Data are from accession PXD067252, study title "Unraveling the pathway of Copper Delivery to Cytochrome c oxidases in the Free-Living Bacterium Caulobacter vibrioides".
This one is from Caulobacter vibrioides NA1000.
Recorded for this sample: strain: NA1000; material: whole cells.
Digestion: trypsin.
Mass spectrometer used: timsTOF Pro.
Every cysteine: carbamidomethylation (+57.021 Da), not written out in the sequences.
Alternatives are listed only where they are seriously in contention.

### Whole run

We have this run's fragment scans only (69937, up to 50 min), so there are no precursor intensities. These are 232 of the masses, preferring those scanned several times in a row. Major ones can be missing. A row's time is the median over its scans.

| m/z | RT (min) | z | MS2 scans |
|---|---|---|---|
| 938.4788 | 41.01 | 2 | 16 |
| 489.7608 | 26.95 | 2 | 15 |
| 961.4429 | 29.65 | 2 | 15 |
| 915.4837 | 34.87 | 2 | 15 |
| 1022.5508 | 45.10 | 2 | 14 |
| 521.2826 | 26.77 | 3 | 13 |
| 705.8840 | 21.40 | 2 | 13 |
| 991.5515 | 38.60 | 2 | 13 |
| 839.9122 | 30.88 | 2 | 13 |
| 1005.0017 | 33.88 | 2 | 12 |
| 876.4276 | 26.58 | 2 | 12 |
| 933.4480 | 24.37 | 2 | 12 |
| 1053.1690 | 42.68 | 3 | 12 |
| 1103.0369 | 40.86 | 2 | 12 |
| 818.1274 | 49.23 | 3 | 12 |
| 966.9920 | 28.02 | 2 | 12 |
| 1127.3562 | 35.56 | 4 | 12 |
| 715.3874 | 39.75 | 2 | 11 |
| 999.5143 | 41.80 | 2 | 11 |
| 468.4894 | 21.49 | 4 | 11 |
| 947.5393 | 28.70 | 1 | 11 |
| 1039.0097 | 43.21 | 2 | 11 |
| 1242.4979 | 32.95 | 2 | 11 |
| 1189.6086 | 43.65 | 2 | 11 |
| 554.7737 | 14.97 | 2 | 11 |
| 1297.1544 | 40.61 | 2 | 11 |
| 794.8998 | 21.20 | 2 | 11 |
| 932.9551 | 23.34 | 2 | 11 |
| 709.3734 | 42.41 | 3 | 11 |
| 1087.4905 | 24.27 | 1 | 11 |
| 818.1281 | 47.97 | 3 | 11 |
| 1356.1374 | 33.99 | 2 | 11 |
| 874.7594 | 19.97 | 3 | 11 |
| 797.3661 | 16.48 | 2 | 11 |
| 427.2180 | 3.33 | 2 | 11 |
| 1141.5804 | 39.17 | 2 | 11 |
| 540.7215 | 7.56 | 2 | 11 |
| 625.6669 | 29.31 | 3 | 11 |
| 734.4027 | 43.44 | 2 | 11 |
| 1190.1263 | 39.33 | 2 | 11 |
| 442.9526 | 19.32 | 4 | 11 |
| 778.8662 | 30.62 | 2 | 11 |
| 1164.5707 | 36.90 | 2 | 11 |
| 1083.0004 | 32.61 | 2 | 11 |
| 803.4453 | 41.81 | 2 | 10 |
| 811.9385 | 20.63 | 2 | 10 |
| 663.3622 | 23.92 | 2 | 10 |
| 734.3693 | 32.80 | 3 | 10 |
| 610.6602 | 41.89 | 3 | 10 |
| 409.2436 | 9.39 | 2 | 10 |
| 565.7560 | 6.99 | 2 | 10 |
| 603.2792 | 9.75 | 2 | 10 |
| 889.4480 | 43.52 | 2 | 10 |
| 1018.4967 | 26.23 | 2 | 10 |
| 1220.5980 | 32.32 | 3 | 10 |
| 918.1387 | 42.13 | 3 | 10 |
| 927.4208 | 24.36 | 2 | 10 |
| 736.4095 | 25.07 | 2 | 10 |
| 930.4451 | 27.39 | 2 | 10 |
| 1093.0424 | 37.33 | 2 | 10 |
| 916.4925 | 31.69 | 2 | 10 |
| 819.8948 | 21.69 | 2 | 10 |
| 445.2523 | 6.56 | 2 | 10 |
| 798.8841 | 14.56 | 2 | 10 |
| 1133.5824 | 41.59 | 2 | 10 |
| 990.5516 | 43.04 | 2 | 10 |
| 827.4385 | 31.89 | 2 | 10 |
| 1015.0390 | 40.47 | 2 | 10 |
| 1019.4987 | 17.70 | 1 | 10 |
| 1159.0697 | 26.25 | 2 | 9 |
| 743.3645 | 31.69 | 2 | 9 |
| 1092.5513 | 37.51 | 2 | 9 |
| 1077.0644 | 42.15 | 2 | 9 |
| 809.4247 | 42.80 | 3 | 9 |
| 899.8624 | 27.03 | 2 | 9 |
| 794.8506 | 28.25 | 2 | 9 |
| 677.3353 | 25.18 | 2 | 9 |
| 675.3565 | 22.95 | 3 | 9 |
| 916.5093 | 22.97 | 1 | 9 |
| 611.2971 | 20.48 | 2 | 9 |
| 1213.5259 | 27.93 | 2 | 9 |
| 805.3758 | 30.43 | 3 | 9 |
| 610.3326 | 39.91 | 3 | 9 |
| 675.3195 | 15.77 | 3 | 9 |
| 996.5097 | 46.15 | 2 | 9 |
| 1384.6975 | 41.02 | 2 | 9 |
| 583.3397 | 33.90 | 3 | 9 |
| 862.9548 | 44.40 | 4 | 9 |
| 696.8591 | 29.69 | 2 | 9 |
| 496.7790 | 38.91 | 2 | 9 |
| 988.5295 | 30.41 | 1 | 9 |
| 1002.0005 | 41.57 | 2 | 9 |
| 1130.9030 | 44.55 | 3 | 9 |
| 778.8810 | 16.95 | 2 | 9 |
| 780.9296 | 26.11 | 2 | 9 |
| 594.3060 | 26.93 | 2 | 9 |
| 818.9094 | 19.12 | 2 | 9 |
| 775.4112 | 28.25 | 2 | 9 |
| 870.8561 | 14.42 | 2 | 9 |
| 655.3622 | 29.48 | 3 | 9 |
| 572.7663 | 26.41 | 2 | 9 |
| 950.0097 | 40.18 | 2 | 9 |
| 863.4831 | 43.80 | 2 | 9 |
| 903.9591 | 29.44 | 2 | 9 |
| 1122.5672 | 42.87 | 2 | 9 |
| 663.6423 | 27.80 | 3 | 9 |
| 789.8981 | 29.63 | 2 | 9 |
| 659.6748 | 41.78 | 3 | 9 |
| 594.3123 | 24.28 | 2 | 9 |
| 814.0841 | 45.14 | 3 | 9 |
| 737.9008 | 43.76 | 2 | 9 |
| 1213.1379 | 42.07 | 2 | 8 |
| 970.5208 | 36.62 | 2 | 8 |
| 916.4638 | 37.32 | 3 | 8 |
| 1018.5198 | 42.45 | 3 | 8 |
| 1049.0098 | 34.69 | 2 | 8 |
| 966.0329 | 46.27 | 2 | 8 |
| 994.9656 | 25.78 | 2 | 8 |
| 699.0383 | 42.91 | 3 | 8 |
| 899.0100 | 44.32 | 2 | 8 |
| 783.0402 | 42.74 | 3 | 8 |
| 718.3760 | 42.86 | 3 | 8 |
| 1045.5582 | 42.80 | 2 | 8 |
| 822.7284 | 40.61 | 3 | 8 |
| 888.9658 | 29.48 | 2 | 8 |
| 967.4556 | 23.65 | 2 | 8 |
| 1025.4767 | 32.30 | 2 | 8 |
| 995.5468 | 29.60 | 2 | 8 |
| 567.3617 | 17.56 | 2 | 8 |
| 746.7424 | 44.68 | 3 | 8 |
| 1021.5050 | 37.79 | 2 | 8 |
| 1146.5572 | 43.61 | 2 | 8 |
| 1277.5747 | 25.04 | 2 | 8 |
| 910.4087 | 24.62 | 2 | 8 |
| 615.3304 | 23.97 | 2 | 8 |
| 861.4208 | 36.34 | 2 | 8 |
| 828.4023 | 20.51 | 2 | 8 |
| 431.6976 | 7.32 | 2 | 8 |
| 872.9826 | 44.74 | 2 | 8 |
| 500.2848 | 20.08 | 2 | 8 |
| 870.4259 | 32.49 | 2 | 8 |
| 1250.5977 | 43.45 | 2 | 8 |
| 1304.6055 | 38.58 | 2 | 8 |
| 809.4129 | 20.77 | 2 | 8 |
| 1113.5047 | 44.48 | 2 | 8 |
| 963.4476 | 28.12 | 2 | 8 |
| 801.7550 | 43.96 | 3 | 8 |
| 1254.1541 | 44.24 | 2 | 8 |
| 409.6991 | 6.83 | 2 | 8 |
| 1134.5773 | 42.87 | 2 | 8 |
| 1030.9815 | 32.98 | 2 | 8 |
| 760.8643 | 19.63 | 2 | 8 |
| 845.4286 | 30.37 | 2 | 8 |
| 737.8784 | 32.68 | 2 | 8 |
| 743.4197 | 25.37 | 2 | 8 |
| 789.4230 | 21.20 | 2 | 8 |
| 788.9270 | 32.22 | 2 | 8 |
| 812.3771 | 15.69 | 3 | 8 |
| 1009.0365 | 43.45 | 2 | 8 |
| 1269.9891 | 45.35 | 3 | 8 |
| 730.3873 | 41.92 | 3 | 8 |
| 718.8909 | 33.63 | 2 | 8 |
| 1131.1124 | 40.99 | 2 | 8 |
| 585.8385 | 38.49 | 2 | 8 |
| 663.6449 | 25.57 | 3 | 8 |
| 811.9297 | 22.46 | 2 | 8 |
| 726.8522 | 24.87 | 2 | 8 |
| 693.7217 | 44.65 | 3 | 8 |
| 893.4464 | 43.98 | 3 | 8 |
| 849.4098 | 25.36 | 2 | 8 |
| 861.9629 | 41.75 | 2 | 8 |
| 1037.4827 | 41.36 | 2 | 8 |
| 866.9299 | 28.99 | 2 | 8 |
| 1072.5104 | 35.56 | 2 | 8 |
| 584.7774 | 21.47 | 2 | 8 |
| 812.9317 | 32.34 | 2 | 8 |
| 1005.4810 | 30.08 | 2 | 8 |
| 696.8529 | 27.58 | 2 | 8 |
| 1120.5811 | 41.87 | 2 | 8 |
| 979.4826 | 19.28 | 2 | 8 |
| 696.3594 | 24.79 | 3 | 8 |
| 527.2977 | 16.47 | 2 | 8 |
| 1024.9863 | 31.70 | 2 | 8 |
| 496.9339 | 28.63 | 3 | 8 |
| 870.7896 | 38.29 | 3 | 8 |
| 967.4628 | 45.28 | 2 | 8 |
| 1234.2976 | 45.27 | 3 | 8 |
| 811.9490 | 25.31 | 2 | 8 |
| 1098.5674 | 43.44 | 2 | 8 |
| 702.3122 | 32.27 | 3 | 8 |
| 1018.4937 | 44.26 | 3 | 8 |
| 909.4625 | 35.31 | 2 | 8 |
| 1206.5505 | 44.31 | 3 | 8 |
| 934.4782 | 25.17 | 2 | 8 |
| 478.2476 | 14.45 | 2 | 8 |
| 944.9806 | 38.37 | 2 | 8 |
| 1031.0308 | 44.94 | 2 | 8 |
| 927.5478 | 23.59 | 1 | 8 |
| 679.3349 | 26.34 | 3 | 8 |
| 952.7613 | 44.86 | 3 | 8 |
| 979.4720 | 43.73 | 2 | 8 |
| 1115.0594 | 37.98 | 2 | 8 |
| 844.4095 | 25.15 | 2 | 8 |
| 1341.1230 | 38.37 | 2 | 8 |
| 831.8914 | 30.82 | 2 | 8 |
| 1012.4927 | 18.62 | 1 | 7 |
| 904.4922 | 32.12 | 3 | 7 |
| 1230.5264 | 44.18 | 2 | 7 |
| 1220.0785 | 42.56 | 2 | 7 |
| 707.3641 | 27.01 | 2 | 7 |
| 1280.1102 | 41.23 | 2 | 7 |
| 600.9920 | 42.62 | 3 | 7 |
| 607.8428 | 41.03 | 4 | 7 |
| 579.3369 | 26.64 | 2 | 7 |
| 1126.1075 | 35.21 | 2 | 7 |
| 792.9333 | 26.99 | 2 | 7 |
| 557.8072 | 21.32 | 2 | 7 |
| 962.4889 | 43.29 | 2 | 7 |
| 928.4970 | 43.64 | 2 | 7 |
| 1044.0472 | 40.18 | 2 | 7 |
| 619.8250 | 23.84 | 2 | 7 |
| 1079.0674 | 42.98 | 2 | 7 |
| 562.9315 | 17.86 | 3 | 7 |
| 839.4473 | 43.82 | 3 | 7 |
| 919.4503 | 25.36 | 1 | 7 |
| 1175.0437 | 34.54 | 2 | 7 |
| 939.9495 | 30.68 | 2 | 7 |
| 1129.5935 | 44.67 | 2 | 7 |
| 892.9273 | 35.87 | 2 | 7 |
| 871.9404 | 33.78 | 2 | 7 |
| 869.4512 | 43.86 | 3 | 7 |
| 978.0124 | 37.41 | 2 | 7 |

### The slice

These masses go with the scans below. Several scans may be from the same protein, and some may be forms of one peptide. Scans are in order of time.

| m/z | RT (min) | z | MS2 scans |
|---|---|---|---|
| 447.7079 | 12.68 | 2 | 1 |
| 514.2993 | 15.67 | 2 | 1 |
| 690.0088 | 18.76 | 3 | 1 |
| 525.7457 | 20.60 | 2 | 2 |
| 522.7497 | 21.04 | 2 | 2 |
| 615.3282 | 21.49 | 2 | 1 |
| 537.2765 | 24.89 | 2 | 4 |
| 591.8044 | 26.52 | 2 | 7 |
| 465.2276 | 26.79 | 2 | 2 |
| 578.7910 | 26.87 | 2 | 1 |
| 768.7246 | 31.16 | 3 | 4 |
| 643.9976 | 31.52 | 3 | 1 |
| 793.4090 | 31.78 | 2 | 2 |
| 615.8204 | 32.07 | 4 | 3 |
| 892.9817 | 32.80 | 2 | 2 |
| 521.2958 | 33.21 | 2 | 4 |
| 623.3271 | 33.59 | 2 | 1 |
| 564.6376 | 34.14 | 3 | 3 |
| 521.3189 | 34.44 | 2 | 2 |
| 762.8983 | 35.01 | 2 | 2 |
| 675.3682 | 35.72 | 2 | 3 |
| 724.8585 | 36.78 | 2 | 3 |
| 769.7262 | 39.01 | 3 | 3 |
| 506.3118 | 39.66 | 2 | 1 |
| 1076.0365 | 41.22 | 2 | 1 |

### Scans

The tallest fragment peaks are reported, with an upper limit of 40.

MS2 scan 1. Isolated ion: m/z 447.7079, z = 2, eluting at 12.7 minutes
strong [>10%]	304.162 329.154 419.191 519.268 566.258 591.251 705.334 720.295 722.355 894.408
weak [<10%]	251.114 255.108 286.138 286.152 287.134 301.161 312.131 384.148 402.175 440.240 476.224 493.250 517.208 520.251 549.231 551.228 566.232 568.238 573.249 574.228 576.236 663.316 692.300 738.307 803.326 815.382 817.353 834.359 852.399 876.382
Candidate: GDRFDER 0.99
Protein: Conserved hypothetical cytosolic protein (CCNA_01109, A0A0H3C8N6)
Explained peaks:
- 286.152: y2-H2O
- 287.134: y2-NH3
- 301.161: a3
- 304.162: y2
- 312.131: b3-NH3
- 329.154: b3
- 419.191: y3
- 476.224: b4
- 549.231: y4-NH3
- 566.258: y4
- 574.228: b5-NH3
- 591.251: b5
- 692.300: a6
- 705.334: y5-NH3
- 720.295: b6
- 722.355: y5
- 894.408: prec

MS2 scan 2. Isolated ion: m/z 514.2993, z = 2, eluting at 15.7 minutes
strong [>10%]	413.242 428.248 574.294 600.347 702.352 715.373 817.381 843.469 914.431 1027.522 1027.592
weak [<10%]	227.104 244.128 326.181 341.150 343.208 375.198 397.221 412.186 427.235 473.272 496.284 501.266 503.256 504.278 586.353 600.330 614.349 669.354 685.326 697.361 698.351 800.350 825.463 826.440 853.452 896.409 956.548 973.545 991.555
Candidate: AIKDSVAPAR 0.99
Protein: Conserved hypothetical cytosolic protein (CCNA_01109, A0A0H3C8N6)
Explained peaks:
- 244.128: int KD
- 326.181: y3-NH3
- 343.208: y3
- 397.221: y4-NH3
- 427.235: b9²⁺
- 428.248: b4
- 496.284: y5-NH3
- 586.353: a6
- 600.347: y6
- 614.349: b6
- 697.361: y7-H2O
- 698.351: y7-NH3
- 715.373: y7
- 825.463: y8-H2O
- 826.440: y8-NH3
- 843.469: y8
- 956.548: y9
- 1027.592: prec
Probably mixed in: LPDQAQEAR [z=2] - y3 375.198, y4 503.256, y5 574.294, y6 702.352, y7 817.381, y8 914.431

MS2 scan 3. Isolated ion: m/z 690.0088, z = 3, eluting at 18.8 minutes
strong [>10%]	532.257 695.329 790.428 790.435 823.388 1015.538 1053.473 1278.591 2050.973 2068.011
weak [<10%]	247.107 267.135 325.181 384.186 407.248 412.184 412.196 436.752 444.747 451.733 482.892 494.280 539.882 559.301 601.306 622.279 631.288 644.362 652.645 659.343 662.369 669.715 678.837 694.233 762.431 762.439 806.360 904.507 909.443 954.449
Candidate: IHRPASQPQTEQYGHYR 0.99
Protein: Two-component response regulator (CCNA_03434, A0A0H3CD95)
Explained peaks:
- 384.186: int PASQ
- 407.248: b3
- 412.196: y6²⁺
- 532.257: y4
- 631.288: y10-NH3²⁺
- 644.362: b6-H2O
- 662.369: b6
- 678.837: b12-NH3²⁺
- 695.329: y5
- 762.439: a7
- 790.435: b7
- 806.360: y6-NH3
- 823.388: y6
- 909.443: y15²⁺
- 1015.538: b9
- 1053.473: y8
- 1278.591: y10
- 2068.011: prec

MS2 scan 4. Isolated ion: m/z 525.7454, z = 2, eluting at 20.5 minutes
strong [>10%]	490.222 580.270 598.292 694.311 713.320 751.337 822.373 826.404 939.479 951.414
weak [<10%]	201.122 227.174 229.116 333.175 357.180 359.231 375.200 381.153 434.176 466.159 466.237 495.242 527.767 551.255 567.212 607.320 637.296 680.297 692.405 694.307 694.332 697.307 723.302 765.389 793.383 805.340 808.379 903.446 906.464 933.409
Candidate: VEAGGFDEAR 0.99
Protein: Conserved hypothetical cytosolic protein (CCNA_01109, A0A0H3C8N6)
Explained peaks:
- 201.122: a2
- 229.116: b2
- 357.180: b4
- 375.200: y3
- 490.222: y4
- 637.296: y5
- 694.311: y6
- 751.337: y7
- 805.340: b8
- 822.373: y8
- 933.409: y9-H2O
- 951.414: y9

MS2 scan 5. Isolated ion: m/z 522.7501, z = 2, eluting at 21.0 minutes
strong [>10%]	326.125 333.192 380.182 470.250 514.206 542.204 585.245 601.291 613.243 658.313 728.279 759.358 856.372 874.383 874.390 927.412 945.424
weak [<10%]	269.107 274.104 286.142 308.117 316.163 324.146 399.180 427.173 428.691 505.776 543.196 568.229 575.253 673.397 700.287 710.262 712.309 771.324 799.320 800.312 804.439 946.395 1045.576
Candidate: VADTGMHWK 0.99
Protein: Conserved hypothetical cytosolic protein (CCNA_01109, A0A0H3C8N6)
Explained peaks:
- 269.107: int MH
- 274.104: int DTG
- 286.142: b3
- 316.163: y2-NH3
- 324.146: int HW
- 326.125: int GMH
- 333.192: y2
- 380.182: y6²⁺
- 427.173: int TGMH
- 428.691: y7-H2O²⁺
- 470.250: y3
- 575.253: b6
- 601.291: y4
- 658.313: y5
- 712.309: b7
- 759.358: y6
- 856.372: y7-H2O
- 874.390: y7
- 927.412: y8-H2O
- 945.424: y8

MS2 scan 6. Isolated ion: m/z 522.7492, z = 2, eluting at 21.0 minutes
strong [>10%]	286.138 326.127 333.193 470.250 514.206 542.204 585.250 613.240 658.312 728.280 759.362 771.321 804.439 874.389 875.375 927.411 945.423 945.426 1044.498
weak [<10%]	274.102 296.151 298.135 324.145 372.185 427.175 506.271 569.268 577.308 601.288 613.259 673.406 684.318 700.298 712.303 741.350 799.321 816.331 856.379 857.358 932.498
Same precursor as scan 5 and at about the same time. Recurring here: that scan's b7, y2, y3, y4, y5, y6, y7 and y8.
Candidate: VADTGMHWK 0.99
Protein: Conserved hypothetical cytosolic protein (CCNA_01109, A0A0H3C8N6)
Explained peaks:
- 274.102: int DTG
- 286.138: b3
- 296.151: int HW-CO
- 324.145: int HW
- 326.127: int GMH
- 333.193: y2
- 427.175: int TGMH
- 470.250: y3
- 601.288: y4
- 658.312: y5
- 712.303: b7
- 741.350: y6-H2O
- 759.362: y6
- 856.379: y7-H2O
- 857.358: y7-NH3
- 874.389: y7
- 927.411: y8-H2O
- 945.426: y8
- 1044.498: prec

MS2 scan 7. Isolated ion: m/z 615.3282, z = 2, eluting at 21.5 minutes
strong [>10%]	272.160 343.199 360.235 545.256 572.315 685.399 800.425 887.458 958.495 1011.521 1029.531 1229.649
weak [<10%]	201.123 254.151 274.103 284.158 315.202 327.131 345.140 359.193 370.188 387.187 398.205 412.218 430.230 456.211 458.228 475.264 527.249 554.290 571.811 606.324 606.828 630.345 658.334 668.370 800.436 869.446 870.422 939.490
Candidate: SLAASDLPDGKR 0.99
Protein: Conserved hypothetical cytosolic protein (CCNA_01109, A0A0H3C8N6)
Explained peaks:
- 201.123: b2
- 254.151: b3-H2O
- 272.160: b3
- 274.103: int ASD
- 315.202: a4
- 343.199: b4
- 345.140: int AASD
- 360.235: y3
- 387.187: int ASDL
- 398.205: int PDGK
- 412.218: b5-H2O
- 430.230: b5
- 475.264: y4
- 527.249: b6-H2O
- 545.256: b6
- 571.811: y11²⁺
- 572.315: y5
- 606.324: prec-H2O²⁺
- 606.828: prec-H2O²⁺ iso1
- 630.345: a7
- 658.334: b7
- 668.370: y6-NH3
- 685.399: y6
- 800.425: y7
- 869.446: y8-H2O
- 870.422: b9
- 887.458: y8
- 958.495: y9
- 1011.521: y10-H2O
- 1029.531: y10
- 1229.649: prec

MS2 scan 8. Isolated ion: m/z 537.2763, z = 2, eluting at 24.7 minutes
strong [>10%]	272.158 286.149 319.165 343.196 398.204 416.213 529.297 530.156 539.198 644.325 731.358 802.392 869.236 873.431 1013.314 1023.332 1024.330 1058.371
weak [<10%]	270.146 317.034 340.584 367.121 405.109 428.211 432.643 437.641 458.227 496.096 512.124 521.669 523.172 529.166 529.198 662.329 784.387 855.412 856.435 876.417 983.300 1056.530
Relative to scan 7, the neutral mass is about 156.10 Da lighter. The peaks in common include that scan's b3 and b4. Shifted by that mass: that scan's y4 to 319.165 (y3 here), y5 to 416.213 (y4 here), y6 to 529.297 (y5 here), y7 to 644.325 (y6 here), y8 to 731.358 (y7 here).
Candidate: SLAASDLPDGK 0.99
Protein: Conserved hypothetical cytosolic protein (CCNA_01109, A0A0H3C8N6)
Explained peaks:
- 272.158: b3
- 319.165: y3
- 343.196: b4
- 398.204: y4-H2O
- 416.213: y4
- 428.211: y9-H2O²⁺
- 529.297: y5
- 644.325: y6
- 731.358: y7
- 784.387: y8-H2O
- 802.392: y8
- 855.412: y9-H2O
- 873.431: y9

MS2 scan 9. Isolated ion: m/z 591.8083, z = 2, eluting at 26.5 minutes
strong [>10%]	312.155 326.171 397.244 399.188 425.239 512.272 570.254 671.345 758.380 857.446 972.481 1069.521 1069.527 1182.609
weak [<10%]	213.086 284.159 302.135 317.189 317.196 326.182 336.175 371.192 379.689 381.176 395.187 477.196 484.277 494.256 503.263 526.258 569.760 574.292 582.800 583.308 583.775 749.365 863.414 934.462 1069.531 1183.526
Candidate: LPDVSPAADAAR 0.99
Protein: Conserved hypothetical cytosolic protein (CCNA_01109, A0A0H3C8N6)
Explained peaks:
- 213.086: int PD
- 284.159: int VSP
- 302.135: int DVS
- 312.155: int PDV
- 317.196: y3
- 326.171: b3
- 336.175: y7²⁺
- 379.689: y8²⁺
- 397.244: a4
- 399.188: int PDVS
- 425.239: b4
- 484.277: a5
- 494.256: b5-H2O
- 503.263: y5
- 512.272: b5
- 526.258: y11-H2O²⁺
- 574.292: y6
- 582.800: prec-H2O²⁺
- 671.345: y7
- 758.380: y8
- 857.446: y9
- 972.481: y10
- 1069.527: y11
- 1182.609: prec

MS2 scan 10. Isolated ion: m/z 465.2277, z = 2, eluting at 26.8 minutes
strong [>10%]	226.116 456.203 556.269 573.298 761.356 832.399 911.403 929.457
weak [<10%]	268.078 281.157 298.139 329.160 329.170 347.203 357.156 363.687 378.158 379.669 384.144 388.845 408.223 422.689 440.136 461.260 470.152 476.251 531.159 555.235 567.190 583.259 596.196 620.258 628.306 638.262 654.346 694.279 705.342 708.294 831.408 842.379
Candidate: PAGMPEATR 0.99
Protein: Conserved hypothetical cytosolic protein (CCNA_01109, A0A0H3C8N6)
Explained peaks:
- 226.116: b3
- 298.139: int PEA
- 347.203: y3
- 357.156: b4
- 476.251: y4
- 556.269: y5-NH3
- 573.298: y5
- 583.259: b6
- 761.356: y7
- 832.399: y8

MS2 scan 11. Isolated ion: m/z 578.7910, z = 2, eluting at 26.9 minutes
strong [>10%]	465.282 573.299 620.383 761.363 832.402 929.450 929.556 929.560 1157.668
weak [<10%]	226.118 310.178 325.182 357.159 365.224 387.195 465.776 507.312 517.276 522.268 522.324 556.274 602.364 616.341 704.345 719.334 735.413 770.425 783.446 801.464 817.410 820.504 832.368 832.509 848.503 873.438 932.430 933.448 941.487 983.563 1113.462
Compared with scan 10, the neutral mass is about 227.13 Da heavier. Recurring here: that scan's y5, y7 and y8.
Candidate: NLPAGMPEATR 0.99
Protein: Conserved hypothetical cytosolic protein (CCNA_01109, A0A0H3C8N6)
Explained peaks:
- 226.118: int PAG
- 325.182: b3
- 357.159: int PAGM
- 556.274: y5-NH3
- 573.299: y5
- 704.345: y6
- 761.363: y7
- 832.402: y8
- 929.450: y9
Probably mixed in: DIPGRPVIYK [z=2] - y2 310.178, b7 735.413, y7 832.509, b8 848.503, y8 929.556

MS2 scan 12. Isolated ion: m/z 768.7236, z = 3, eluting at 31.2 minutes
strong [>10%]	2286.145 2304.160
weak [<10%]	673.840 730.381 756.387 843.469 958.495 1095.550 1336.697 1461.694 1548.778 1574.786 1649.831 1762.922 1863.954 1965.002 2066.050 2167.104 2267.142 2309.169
Candidate: HTTTTLTPDQIHDIGQAEVAR 0.99
Protein: Conserved hypothetical cytosolic protein (CCNA_01109, A0A0H3C8N6)
Explained peaks:
- 673.840: b12²⁺
- 730.381: y7
- 756.387: b7
- 843.469: y8
- 958.495: y9
- 1095.550: y10
- 1336.697: y12
- 1461.694: b13
- 1548.778: y14
- 1574.786: b14
- 1649.831: y15
- 1762.922: y16
- 1863.954: y17
- 1965.002: y18
- 2066.050: y19
- 2167.104: y20
- 2304.160: prec

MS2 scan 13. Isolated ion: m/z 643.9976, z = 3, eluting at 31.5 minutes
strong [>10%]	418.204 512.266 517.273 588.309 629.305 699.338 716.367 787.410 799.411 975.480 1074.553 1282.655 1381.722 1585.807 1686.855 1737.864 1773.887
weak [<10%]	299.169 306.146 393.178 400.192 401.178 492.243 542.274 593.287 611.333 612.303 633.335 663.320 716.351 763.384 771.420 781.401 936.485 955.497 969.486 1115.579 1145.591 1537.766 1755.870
Candidate: GVSTGFVHAVSTAQAVQDR 0.99
Protein: Conserved hypothetical cytosolic protein (CCNA_01109, A0A0H3C8N6)
Explained peaks:
- 299.169: int QAV
- 306.146: int TGF
- 393.178: int STGF
- 400.192: y3-H2O
- 401.178: y3-NH3
- 418.204: y3
- 517.273: y4
- 588.309: y5
- 699.338: y6-NH3
- 716.367: y6
- 787.410: y7
- 955.497: b10
- 975.480: y9
- 1074.553: y10
- 1145.591: y11
- 1282.655: y12
- 1381.722: y13
- 1585.807: y15
- 1686.855: y16
- 1737.864: b18-H2O
- 1755.870: b18
- 1773.887: y17

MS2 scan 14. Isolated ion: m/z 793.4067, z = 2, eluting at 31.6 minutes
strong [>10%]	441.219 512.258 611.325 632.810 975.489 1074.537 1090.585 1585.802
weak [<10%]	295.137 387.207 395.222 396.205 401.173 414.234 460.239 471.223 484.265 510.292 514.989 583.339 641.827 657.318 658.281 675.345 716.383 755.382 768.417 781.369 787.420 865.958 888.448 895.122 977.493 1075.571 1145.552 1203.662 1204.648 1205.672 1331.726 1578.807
Against scan 13, the neutral mass is about 344.17 Da lighter. The peaks in common include that scan's y7, y9 and y10. Shifted by that mass: scan 13's b10 to 611.325 (b6 here).
Candidate: GFVHAVSTAQAVQDR 0.90
Protein: Conserved hypothetical cytosolic protein (CCNA_01109, A0A0H3C8N6)
Explained peaks:
- 401.173: y3-NH3
- 441.219: b4
- 484.265: a5
- 512.258: b5
- 611.325: b6
- 632.810: y12-H2O²⁺
- 641.827: y12²⁺
- 787.420: y7
- 888.448: y8
- 975.489: y9
- 1074.537: y10
- 1585.802: prec

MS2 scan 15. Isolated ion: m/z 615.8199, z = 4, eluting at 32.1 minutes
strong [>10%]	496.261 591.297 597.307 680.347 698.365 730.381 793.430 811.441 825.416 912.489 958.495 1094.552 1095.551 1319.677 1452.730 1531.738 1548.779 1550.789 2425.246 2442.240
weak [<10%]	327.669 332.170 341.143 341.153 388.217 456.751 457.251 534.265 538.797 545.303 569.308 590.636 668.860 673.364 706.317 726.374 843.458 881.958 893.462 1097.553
Relative to scan 12, the neutral mass is about 156.10 Da heavier. Recurring here: that scan's y7, y8, y9, y10 and y14. Shifted by that mass: scan 12's b7 to 912.489 (b8 here).
Candidate: RHTTTTLTPDQIHDIGQAEVAR 0.99
Protein: Conserved hypothetical cytosolic protein (CCNA_01109, A0A0H3C8N6)
Explained peaks:
- 341.143: int PDQ
- 456.751: b8²⁺
- 457.251: b8²⁺ iso1
- 496.261: b4
- 545.303: y5
- 597.307: b5
- 668.860: y12²⁺
- 673.364: y6
- 680.347: b6-H2O
- 698.365: b6
- 706.317: int PDQIHD
- 726.374: y13²⁺
- 730.381: y7
- 793.430: b7-H2O
- 811.441: b7
- 825.416: y15²⁺
- 843.458: y8
- 881.958: y16²⁺
- 912.489: b8
- 958.495: y9
- 1095.551: y10
- 1319.677: y12-NH3
- 1531.738: y14-NH3
- 1548.779: y14

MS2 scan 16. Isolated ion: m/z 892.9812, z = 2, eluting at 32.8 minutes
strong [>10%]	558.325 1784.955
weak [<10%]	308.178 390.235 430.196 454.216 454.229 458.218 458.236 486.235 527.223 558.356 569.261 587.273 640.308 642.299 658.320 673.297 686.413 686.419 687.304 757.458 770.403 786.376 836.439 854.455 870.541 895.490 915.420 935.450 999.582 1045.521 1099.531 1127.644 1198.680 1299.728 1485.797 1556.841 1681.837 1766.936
Candidate: IDAWTAQELAKPATAAK 0.99
Protein: Conserved hypothetical cytosolic protein (CCNA_01109, A0A0H3C8N6)
Explained peaks:
- 390.235: y4
- 430.196: int TAQE
- 458.236: a4
- 486.235: b4
- 558.325: y6
- 640.308: b6-H2O
- 658.320: b6
- 686.419: y7
- 757.458: y8
- 786.376: b7
- 836.439: y16²⁺
- 870.541: y9
- 915.420: b8
- 999.582: y10
- 1127.644: y11
- 1198.680: y12
- 1299.728: y13
- 1485.797: y14
- 1556.841: y15
- 1784.955: prec

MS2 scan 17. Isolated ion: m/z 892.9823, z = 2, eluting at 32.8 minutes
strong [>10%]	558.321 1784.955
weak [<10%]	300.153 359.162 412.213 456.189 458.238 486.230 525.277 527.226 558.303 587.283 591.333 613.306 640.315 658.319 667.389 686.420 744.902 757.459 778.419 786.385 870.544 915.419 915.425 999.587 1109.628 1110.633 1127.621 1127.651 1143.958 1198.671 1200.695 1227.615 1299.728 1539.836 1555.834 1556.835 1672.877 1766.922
The same precursor as scan 16 and at about the same time. The peaks in common include that scan's y7, y8, y9, y10, y11, y12, y13 and y15.
Candidate: IDAWTAQELAKPATAAK 0.99
Protein: Conserved hypothetical cytosolic protein (CCNA_01109, A0A0H3C8N6)
Explained peaks:
- 300.153: b3
- 458.238: a4
- 486.230: b4
- 558.321: y6
- 587.283: b5
- 591.333: y12-NH3²⁺
- 640.315: b6-H2O
- 658.319: b6
- 686.420: y7
- 757.459: y8
- 786.385: b7
- 870.544: y9
- 915.419: b8
- 999.587: y10
- 1109.628: y11-H2O
- 1110.633: y11-NH3
- 1127.651: y11
- 1198.671: y12
- 1227.615: b11
- 1299.728: y13
- 1539.836: y15-NH3
- 1556.835: y15
- 1784.955: prec

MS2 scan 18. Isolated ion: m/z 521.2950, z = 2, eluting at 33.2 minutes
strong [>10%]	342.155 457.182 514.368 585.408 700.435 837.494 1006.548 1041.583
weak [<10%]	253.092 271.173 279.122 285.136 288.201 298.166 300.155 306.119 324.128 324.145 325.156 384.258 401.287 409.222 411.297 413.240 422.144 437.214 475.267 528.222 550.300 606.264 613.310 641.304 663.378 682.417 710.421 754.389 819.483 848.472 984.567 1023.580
Candidate: GFHDALLLR 0.99
Protein: Conserved hypothetical cytosolic protein (CCNA_01109, A0A0H3C8N6)
Explained peaks:
- 253.092: int HD
- 271.173: y2-NH3
- 285.136: int FH
- 288.201: y2
- 300.155: int DAL
- 324.128: int HDA
- 324.145: b3-H2O
- 342.155: b3
- 384.258: y3-NH3
- 401.287: y3
- 411.297: int ALLL
- 413.240: int DALL
- 437.214: int HDAL
- 457.182: b4
- 514.368: y4
- 528.222: b5
- 585.408: y5
- 613.310: a6
- 641.304: b6
- 682.417: y6-H2O
- 700.435: y6
- 754.389: b7
- 819.483: y7-H2O
- 837.494: y7
- 984.567: y8
- 1041.583: prec

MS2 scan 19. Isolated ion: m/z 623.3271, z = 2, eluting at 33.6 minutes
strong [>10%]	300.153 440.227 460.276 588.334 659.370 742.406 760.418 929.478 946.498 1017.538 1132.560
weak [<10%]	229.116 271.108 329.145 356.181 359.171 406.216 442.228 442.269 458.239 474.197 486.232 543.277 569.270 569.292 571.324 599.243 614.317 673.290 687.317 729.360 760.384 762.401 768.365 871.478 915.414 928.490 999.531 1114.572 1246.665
Relative to scan 16, the neutral mass is about 539.31 Da lighter. Shared peaks include that scan's b4 and b8. Shifted by that mass: scan 16's y10 to 460.276 (y4 here), y11 to 588.334 (y5 here), y12 to 659.370 (y6 here), y13 to 760.418 (y7 here), y14 to 946.498 (y8 here).
Candidate: IDAWTAQELAK 0.99
Protein: Conserved hypothetical cytosolic protein (CCNA_01109, A0A0H3C8N6)
Explained peaks:
- 229.116: b2
- 300.153: b3
- 329.145: int AQE
- 359.171: int AWT
- 442.228: int AQEL
- 442.269: y4-H2O
- 458.239: a4
- 460.276: y4
- 474.197: int DAWT
- 486.232: b4
- 569.270: b5-H2O
- 588.334: y5
- 614.317: prec-H2O²⁺
- 659.370: y6
- 742.406: y7-H2O
- 760.418: y7
- 768.365: b7-H2O
- 915.414: b8
- 928.490: y8-H2O
- 929.478: y8-NH3
- 946.498: y8
- 999.531: y9-H2O
- 1017.538: y9
- 1132.560: y10

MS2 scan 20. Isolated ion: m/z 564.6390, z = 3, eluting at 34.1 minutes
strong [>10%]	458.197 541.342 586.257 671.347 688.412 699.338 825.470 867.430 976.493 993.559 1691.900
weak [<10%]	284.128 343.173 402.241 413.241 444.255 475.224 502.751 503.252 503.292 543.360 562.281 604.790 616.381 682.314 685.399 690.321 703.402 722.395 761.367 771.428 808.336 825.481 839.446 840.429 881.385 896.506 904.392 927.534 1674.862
Candidate: RADDQLPAHFGVLPR 0.99
Protein: Conserved hypothetical cytosolic protein (CCNA_01109, A0A0H3C8N6)
Explained peaks:
- 343.173: b3
- 413.241: y7²⁺
- 458.197: b4
- 502.751: b9²⁺
- 541.342: y5
- 586.257: b5
- 604.790: b11²⁺
- 671.347: a6
- 682.314: b6-NH3
- 688.412: y6
- 699.338: b6
- 825.470: y7
- 867.430: b8
- 896.506: y8
- 993.559: y9
- 1691.900: prec

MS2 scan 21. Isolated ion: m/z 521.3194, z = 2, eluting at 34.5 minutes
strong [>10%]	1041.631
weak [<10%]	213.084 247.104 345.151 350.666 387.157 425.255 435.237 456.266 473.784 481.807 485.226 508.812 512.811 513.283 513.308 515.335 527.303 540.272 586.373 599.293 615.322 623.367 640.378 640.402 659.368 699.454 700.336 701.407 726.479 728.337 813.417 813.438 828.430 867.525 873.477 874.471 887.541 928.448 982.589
Candidate: RWIALLNR 0.90
Protein: Conserved hypothetical cytosolic protein (CCNA_01109, A0A0H3C8N6)
Explained peaks:
- 425.255: b7-H2O²⁺
- 456.266: b3
- 512.811: prec-NH3²⁺
- 515.335: y4
- 527.303: b4
- 586.373: y5
- 623.367: b5-NH3
- 640.402: b5
- 699.454: y6
- 867.525: b7
- 1041.631: prec

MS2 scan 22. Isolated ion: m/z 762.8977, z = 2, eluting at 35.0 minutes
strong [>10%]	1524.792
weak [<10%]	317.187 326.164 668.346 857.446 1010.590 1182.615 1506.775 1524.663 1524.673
Compared with scan 9, this peptide measures about 342.18 Da heavier. Shared peaks include that scan's y3 and y9. Moved by the same mass: scan 9's b3 to 668.346 (b5 here).
Candidate: WRLPDVSPAADAAR 0.60
Protein: Conserved hypothetical cytosolic protein (CCNA_01109, A0A0H3C8N6), if the peptide is right
Explained peaks:
- 317.187: y3
- 326.164: b2-NH3
- 668.346: b5
- 857.446: y9
- 1182.615: y12
- 1524.792: prec

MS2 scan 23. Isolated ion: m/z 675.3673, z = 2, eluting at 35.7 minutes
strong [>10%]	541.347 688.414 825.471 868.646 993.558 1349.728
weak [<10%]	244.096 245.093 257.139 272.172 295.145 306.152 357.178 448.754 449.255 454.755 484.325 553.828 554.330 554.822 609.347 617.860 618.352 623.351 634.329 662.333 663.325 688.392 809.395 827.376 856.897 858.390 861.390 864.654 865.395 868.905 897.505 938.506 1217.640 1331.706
Compared with scan 20, this peptide measures about 342.18 Da lighter. Shared peaks include that scan's y5, y6, y7 and y9.
Candidate: DQLPAHFGVLPR 0.99
Protein: Conserved hypothetical cytosolic protein (CCNA_01109, A0A0H3C8N6)
Explained peaks:
- 244.096: b2
- 272.172: y2
- 357.178: b3
- 448.754: y8²⁺
- 449.255: y8²⁺ iso1
- 484.325: y4
- 541.347: y5
- 553.828: y10²⁺
- 609.347: y11-NH3²⁺
- 617.860: y11²⁺
- 634.329: a6
- 662.333: b6
- 688.414: y6
- 809.395: b7
- 825.471: y7
- 993.558: y9
- 1349.728: prec

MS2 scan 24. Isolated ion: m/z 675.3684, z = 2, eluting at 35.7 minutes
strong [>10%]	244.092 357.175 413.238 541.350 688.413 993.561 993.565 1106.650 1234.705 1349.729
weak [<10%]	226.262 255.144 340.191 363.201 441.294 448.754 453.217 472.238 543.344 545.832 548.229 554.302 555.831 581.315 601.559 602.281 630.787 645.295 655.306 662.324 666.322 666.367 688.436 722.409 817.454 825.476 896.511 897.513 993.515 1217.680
Same precursor as scan 23 and at about the same time. The peaks in common include scan 23's b2, b3, b6, y5, y6, y7, y8²⁺ and y9.
Candidate: DQLPAHFGVLPR 0.99
Protein: Conserved hypothetical cytosolic protein (CCNA_01109, A0A0H3C8N6)
Explained peaks:
- 244.092: b2
- 255.144: y2-NH3
- 357.175: b3
- 413.238: y7²⁺
- 448.754: y8²⁺
- 541.350: y5
- 645.295: b6-NH3
- 662.324: b6
- 666.367: prec-H2O²⁺
- 688.413: y6
- 825.476: y7
- 896.511: y8
- 993.565: y9
- 1106.650: y10
- 1217.680: y11-NH3
- 1234.705: y11
- 1349.729: prec

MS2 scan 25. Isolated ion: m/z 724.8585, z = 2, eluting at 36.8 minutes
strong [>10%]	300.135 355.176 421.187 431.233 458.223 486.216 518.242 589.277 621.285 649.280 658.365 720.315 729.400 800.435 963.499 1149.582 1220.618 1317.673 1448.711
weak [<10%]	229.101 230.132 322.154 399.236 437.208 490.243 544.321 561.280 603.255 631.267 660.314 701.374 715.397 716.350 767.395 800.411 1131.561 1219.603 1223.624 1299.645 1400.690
Candidate: MPAWYAANIANAR 0.99
Protein: Conserved hypothetical cytosolic protein (CCNA_01109, A0A0H3C8N6)
Explained peaks:
- 229.101: b2
- 300.135: b3
- 355.176: int PAW
- 421.187: int AWY
- 431.233: y4
- 458.223: a4
- 486.216: b4
- 518.242: int PAWY
- 544.321: y5
- 589.277: int PAWYA
- 621.285: a5
- 631.267: b5-H2O
- 649.280: b5
- 658.365: y6
- 660.314: int PAWYAA
- 716.350: prec-NH3²⁺
- 720.315: b6
- 729.400: y7
- 800.435: y8
- 963.499: y9
- 1149.582: y10
- 1220.618: y11
- 1317.673: y12
- 1448.711: prec

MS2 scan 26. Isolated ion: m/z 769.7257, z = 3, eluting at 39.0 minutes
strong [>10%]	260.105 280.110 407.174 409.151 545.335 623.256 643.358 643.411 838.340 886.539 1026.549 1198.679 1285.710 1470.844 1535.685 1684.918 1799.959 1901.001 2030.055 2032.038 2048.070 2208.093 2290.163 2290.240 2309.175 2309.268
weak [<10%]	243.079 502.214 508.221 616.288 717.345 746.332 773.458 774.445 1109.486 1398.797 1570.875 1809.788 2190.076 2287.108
Candidate: VCFTDNTALSPTNIEVELKR 0.99
Protein: Conserved hypothetical cytosolic protein (CCNA_01109, A0A0H3C8N6)
Explained peaks:
- 260.105: b2
- 407.174: b3
- 409.151: int CFT
- 508.221: b4
- 545.335: y4
- 623.256: b5
- 643.358: y11²⁺
- 773.458: y6
- 838.340: b7
- 886.539: y7
- 1109.486: b10
- 1198.679: y10
- 1285.710: y11
- 1398.797: y12
- 1570.875: y14
- 1684.918: y15
- 1799.959: y16
- 1901.001: y17
- 2030.055: y18-H2O
- 2048.070: y18
- 2190.076: y19-H2O
- 2208.093: y19

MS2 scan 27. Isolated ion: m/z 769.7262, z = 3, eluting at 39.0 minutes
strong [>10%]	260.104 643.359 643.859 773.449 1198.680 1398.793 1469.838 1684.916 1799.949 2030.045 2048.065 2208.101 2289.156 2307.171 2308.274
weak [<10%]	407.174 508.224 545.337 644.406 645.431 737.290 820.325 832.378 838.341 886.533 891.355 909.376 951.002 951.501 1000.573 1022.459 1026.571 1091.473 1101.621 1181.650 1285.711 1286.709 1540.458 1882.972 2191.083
The same precursor as scan 26 and at about the same time. Recurring here: that scan's y10, y11, y11²⁺, y12, y15, y16, y18 and y19.
Candidate: VCFTDNTALSPTNIEVELKR 0.99
Protein: Conserved hypothetical cytosolic protein (CCNA_01109, A0A0H3C8N6)
Explained peaks:
- 260.104: b2
- 407.174: b3
- 508.224: b4
- 545.337: y4
- 643.359: y11²⁺
- 643.859: y11²⁺ iso1
- 644.406: y5
- 737.290: b6
- 773.449: y6
- 820.325: b7-H2O
- 838.341: b7
- 886.533: y7
- 891.355: b8-H2O
- 909.376: b8
- 951.002: y17²⁺
- 951.501: y17²⁺ iso1
- 1000.573: y8
- 1022.459: b9
- 1091.473: b10-H2O
- 1101.621: y9
- 1181.650: y10-NH3
- 1198.680: y10
- 1285.711: y11
- 1286.709: y11 iso1
- 1398.793: y12
- 1469.838: y13
- 1684.916: y15
- 1799.949: y16
- 1882.972: y17-H2O
- 2030.045: y18-H2O
- 2048.065: y18
- 2191.083: y19-NH3
- 2208.101: y19
- 2307.171: prec

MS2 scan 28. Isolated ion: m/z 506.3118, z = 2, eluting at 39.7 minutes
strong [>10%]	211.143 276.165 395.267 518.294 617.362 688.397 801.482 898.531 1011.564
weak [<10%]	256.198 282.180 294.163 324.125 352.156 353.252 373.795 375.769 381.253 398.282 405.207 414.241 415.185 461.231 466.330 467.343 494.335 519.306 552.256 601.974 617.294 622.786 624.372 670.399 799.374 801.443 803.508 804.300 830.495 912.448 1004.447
Candidate: LPLAVLETR 0.99
Protein: Conserved hypothetical cytosolic protein (CCNA_01109, A0A0H3C8N6)
Explained peaks:
- 211.143: b2
- 276.165: y2
- 282.180: int PLA
- 395.267: b4
- 405.207: y3
- 494.335: b5
- 518.294: y4
- 617.362: y5
- 670.399: y6-H2O
- 688.397: y6
- 801.482: y7
- 898.531: y8

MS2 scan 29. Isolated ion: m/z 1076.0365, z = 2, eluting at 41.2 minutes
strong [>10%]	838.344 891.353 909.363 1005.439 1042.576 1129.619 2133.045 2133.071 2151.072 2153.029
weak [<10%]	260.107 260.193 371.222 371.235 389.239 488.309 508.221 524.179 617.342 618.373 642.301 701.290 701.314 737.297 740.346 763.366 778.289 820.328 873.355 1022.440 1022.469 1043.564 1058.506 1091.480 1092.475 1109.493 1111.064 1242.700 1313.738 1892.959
Relative to scan 26, this peptide measures about 156.10 Da lighter. Shared peaks include that scan's b2, b4, b7 and b10. Shifted by that mass: scan 26's y4 to 389.239 (y3 here), y10 to 1042.576 (y9 here), y11 to 1129.619 (y10 here), y12 to 1242.700 (y11 here).
Candidate: VCFTDNTALSPTNIEVELK 0.99
Protein: Conserved hypothetical cytosolic protein (CCNA_01109, A0A0H3C8N6)
Explained peaks:
- 260.107: b2
- 260.193: y2
- 371.235: y3-H2O
- 389.239: y3
- 488.309: y4
- 508.221: b4
- 524.179: int CFTD
- 617.342: y5
- 737.297: b6
- 820.328: b7-H2O
- 838.344: b7
- 891.353: b8-H2O
- 909.363: b8
- 1005.439: b9-NH3
- 1022.469: b9
- 1042.576: y9
- 1091.480: b10-H2O
- 1092.475: b10-NH3
- 1109.493: b10
- 1129.619: y10
- 1242.700: y11
- 1313.738: y12
- 2151.072: prec

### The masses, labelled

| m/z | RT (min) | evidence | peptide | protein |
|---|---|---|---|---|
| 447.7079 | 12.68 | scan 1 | GDRFDER | Conserved hypothetical cytosolic protein (A0A0H3C8N6) |
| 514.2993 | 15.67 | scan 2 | AIKDSVAPAR | Conserved hypothetical cytosolic protein (A0A0H3C8N6) |
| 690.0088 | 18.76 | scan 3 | IHRPASQPQTEQYGHYR | Two-component response regulator (A0A0H3CD95) |
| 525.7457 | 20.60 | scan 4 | VEAGGFDEAR | Conserved hypothetical cytosolic protein (A0A0H3C8N6) |
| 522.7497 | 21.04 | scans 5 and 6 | VADTGMHWK | Conserved hypothetical cytosolic protein (A0A0H3C8N6) |
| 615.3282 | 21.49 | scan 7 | SLAASDLPDGKR | Conserved hypothetical cytosolic protein (A0A0H3C8N6) |
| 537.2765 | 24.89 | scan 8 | SLAASDLPDGK | Conserved hypothetical cytosolic protein (A0A0H3C8N6) |
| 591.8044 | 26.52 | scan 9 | LPDVSPAADAAR | Conserved hypothetical cytosolic protein (A0A0H3C8N6) |
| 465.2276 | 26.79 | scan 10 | PAGMPEATR | Conserved hypothetical cytosolic protein (A0A0H3C8N6) |
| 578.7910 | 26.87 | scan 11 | NLPAGMPEATR | Conserved hypothetical cytosolic protein (A0A0H3C8N6) |
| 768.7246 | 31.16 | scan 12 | HTTTTLTPDQIHDIGQAEVAR | Conserved hypothetical cytosolic protein (A0A0H3C8N6) |
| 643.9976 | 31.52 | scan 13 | GVSTGFVHAVSTAQAVQDR | Conserved hypothetical cytosolic protein (A0A0H3C8N6) |
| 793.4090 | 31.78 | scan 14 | GFVHAVSTAQAVQDR | Conserved hypothetical cytosolic protein (A0A0H3C8N6) |
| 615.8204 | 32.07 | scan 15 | RHTTTTLTPDQIHDIGQAEVAR | Conserved hypothetical cytosolic protein (A0A0H3C8N6) |
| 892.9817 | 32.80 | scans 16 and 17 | IDAWTAQELAKPATAAK | Conserved hypothetical cytosolic protein (A0A0H3C8N6) |
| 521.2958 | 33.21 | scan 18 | GFHDALLLR | Conserved hypothetical cytosolic protein (A0A0H3C8N6) |
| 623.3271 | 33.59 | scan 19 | IDAWTAQELAK | Conserved hypothetical cytosolic protein (A0A0H3C8N6) |
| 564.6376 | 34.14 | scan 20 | RADDQLPAHFGVLPR | Conserved hypothetical cytosolic protein (A0A0H3C8N6) |
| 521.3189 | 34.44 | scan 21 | RWIALLNR | Conserved hypothetical cytosolic protein (A0A0H3C8N6) |
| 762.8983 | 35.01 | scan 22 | WRLPDVSPAADAAR (uncertain) | Conserved hypothetical cytosolic protein (A0A0H3C8N6), if the peptide is right |
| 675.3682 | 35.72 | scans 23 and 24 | DQLPAHFGVLPR | Conserved hypothetical cytosolic protein (A0A0H3C8N6) |
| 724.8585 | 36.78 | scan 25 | MPAWYAANIANAR | Conserved hypothetical cytosolic protein (A0A0H3C8N6) |
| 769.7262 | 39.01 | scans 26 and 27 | VCFTDNTALSPTNIEVELKR | Conserved hypothetical cytosolic protein (A0A0H3C8N6) |
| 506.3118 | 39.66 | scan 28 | LPLAVLETR | Conserved hypothetical cytosolic protein (A0A0H3C8N6) |
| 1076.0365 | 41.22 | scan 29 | VCFTDNTALSPTNIEVELK | Conserved hypothetical cytosolic protein (A0A0H3C8N6) |

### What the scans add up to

- Scans 1, 2, 4, 5, 6, 7, 8, 9, 10, 11, 12, 13, 14, 15, 16, 17, 18, 19, 20, 21, 23, 24, 25, 26, 27, 28 and 29: 23 peptides of Conserved hypothetical cytosolic protein (CCNA_01109, A0A0H3C8N6). These scans cover residues 61-72, 110-119, 149-169, 171-189, 209-219, 229-238, 256-267, 275-296, 345-359, 484-492, 501-520, 550-565 and 568-593 of its 596 residues. Scan 22 may belong here too.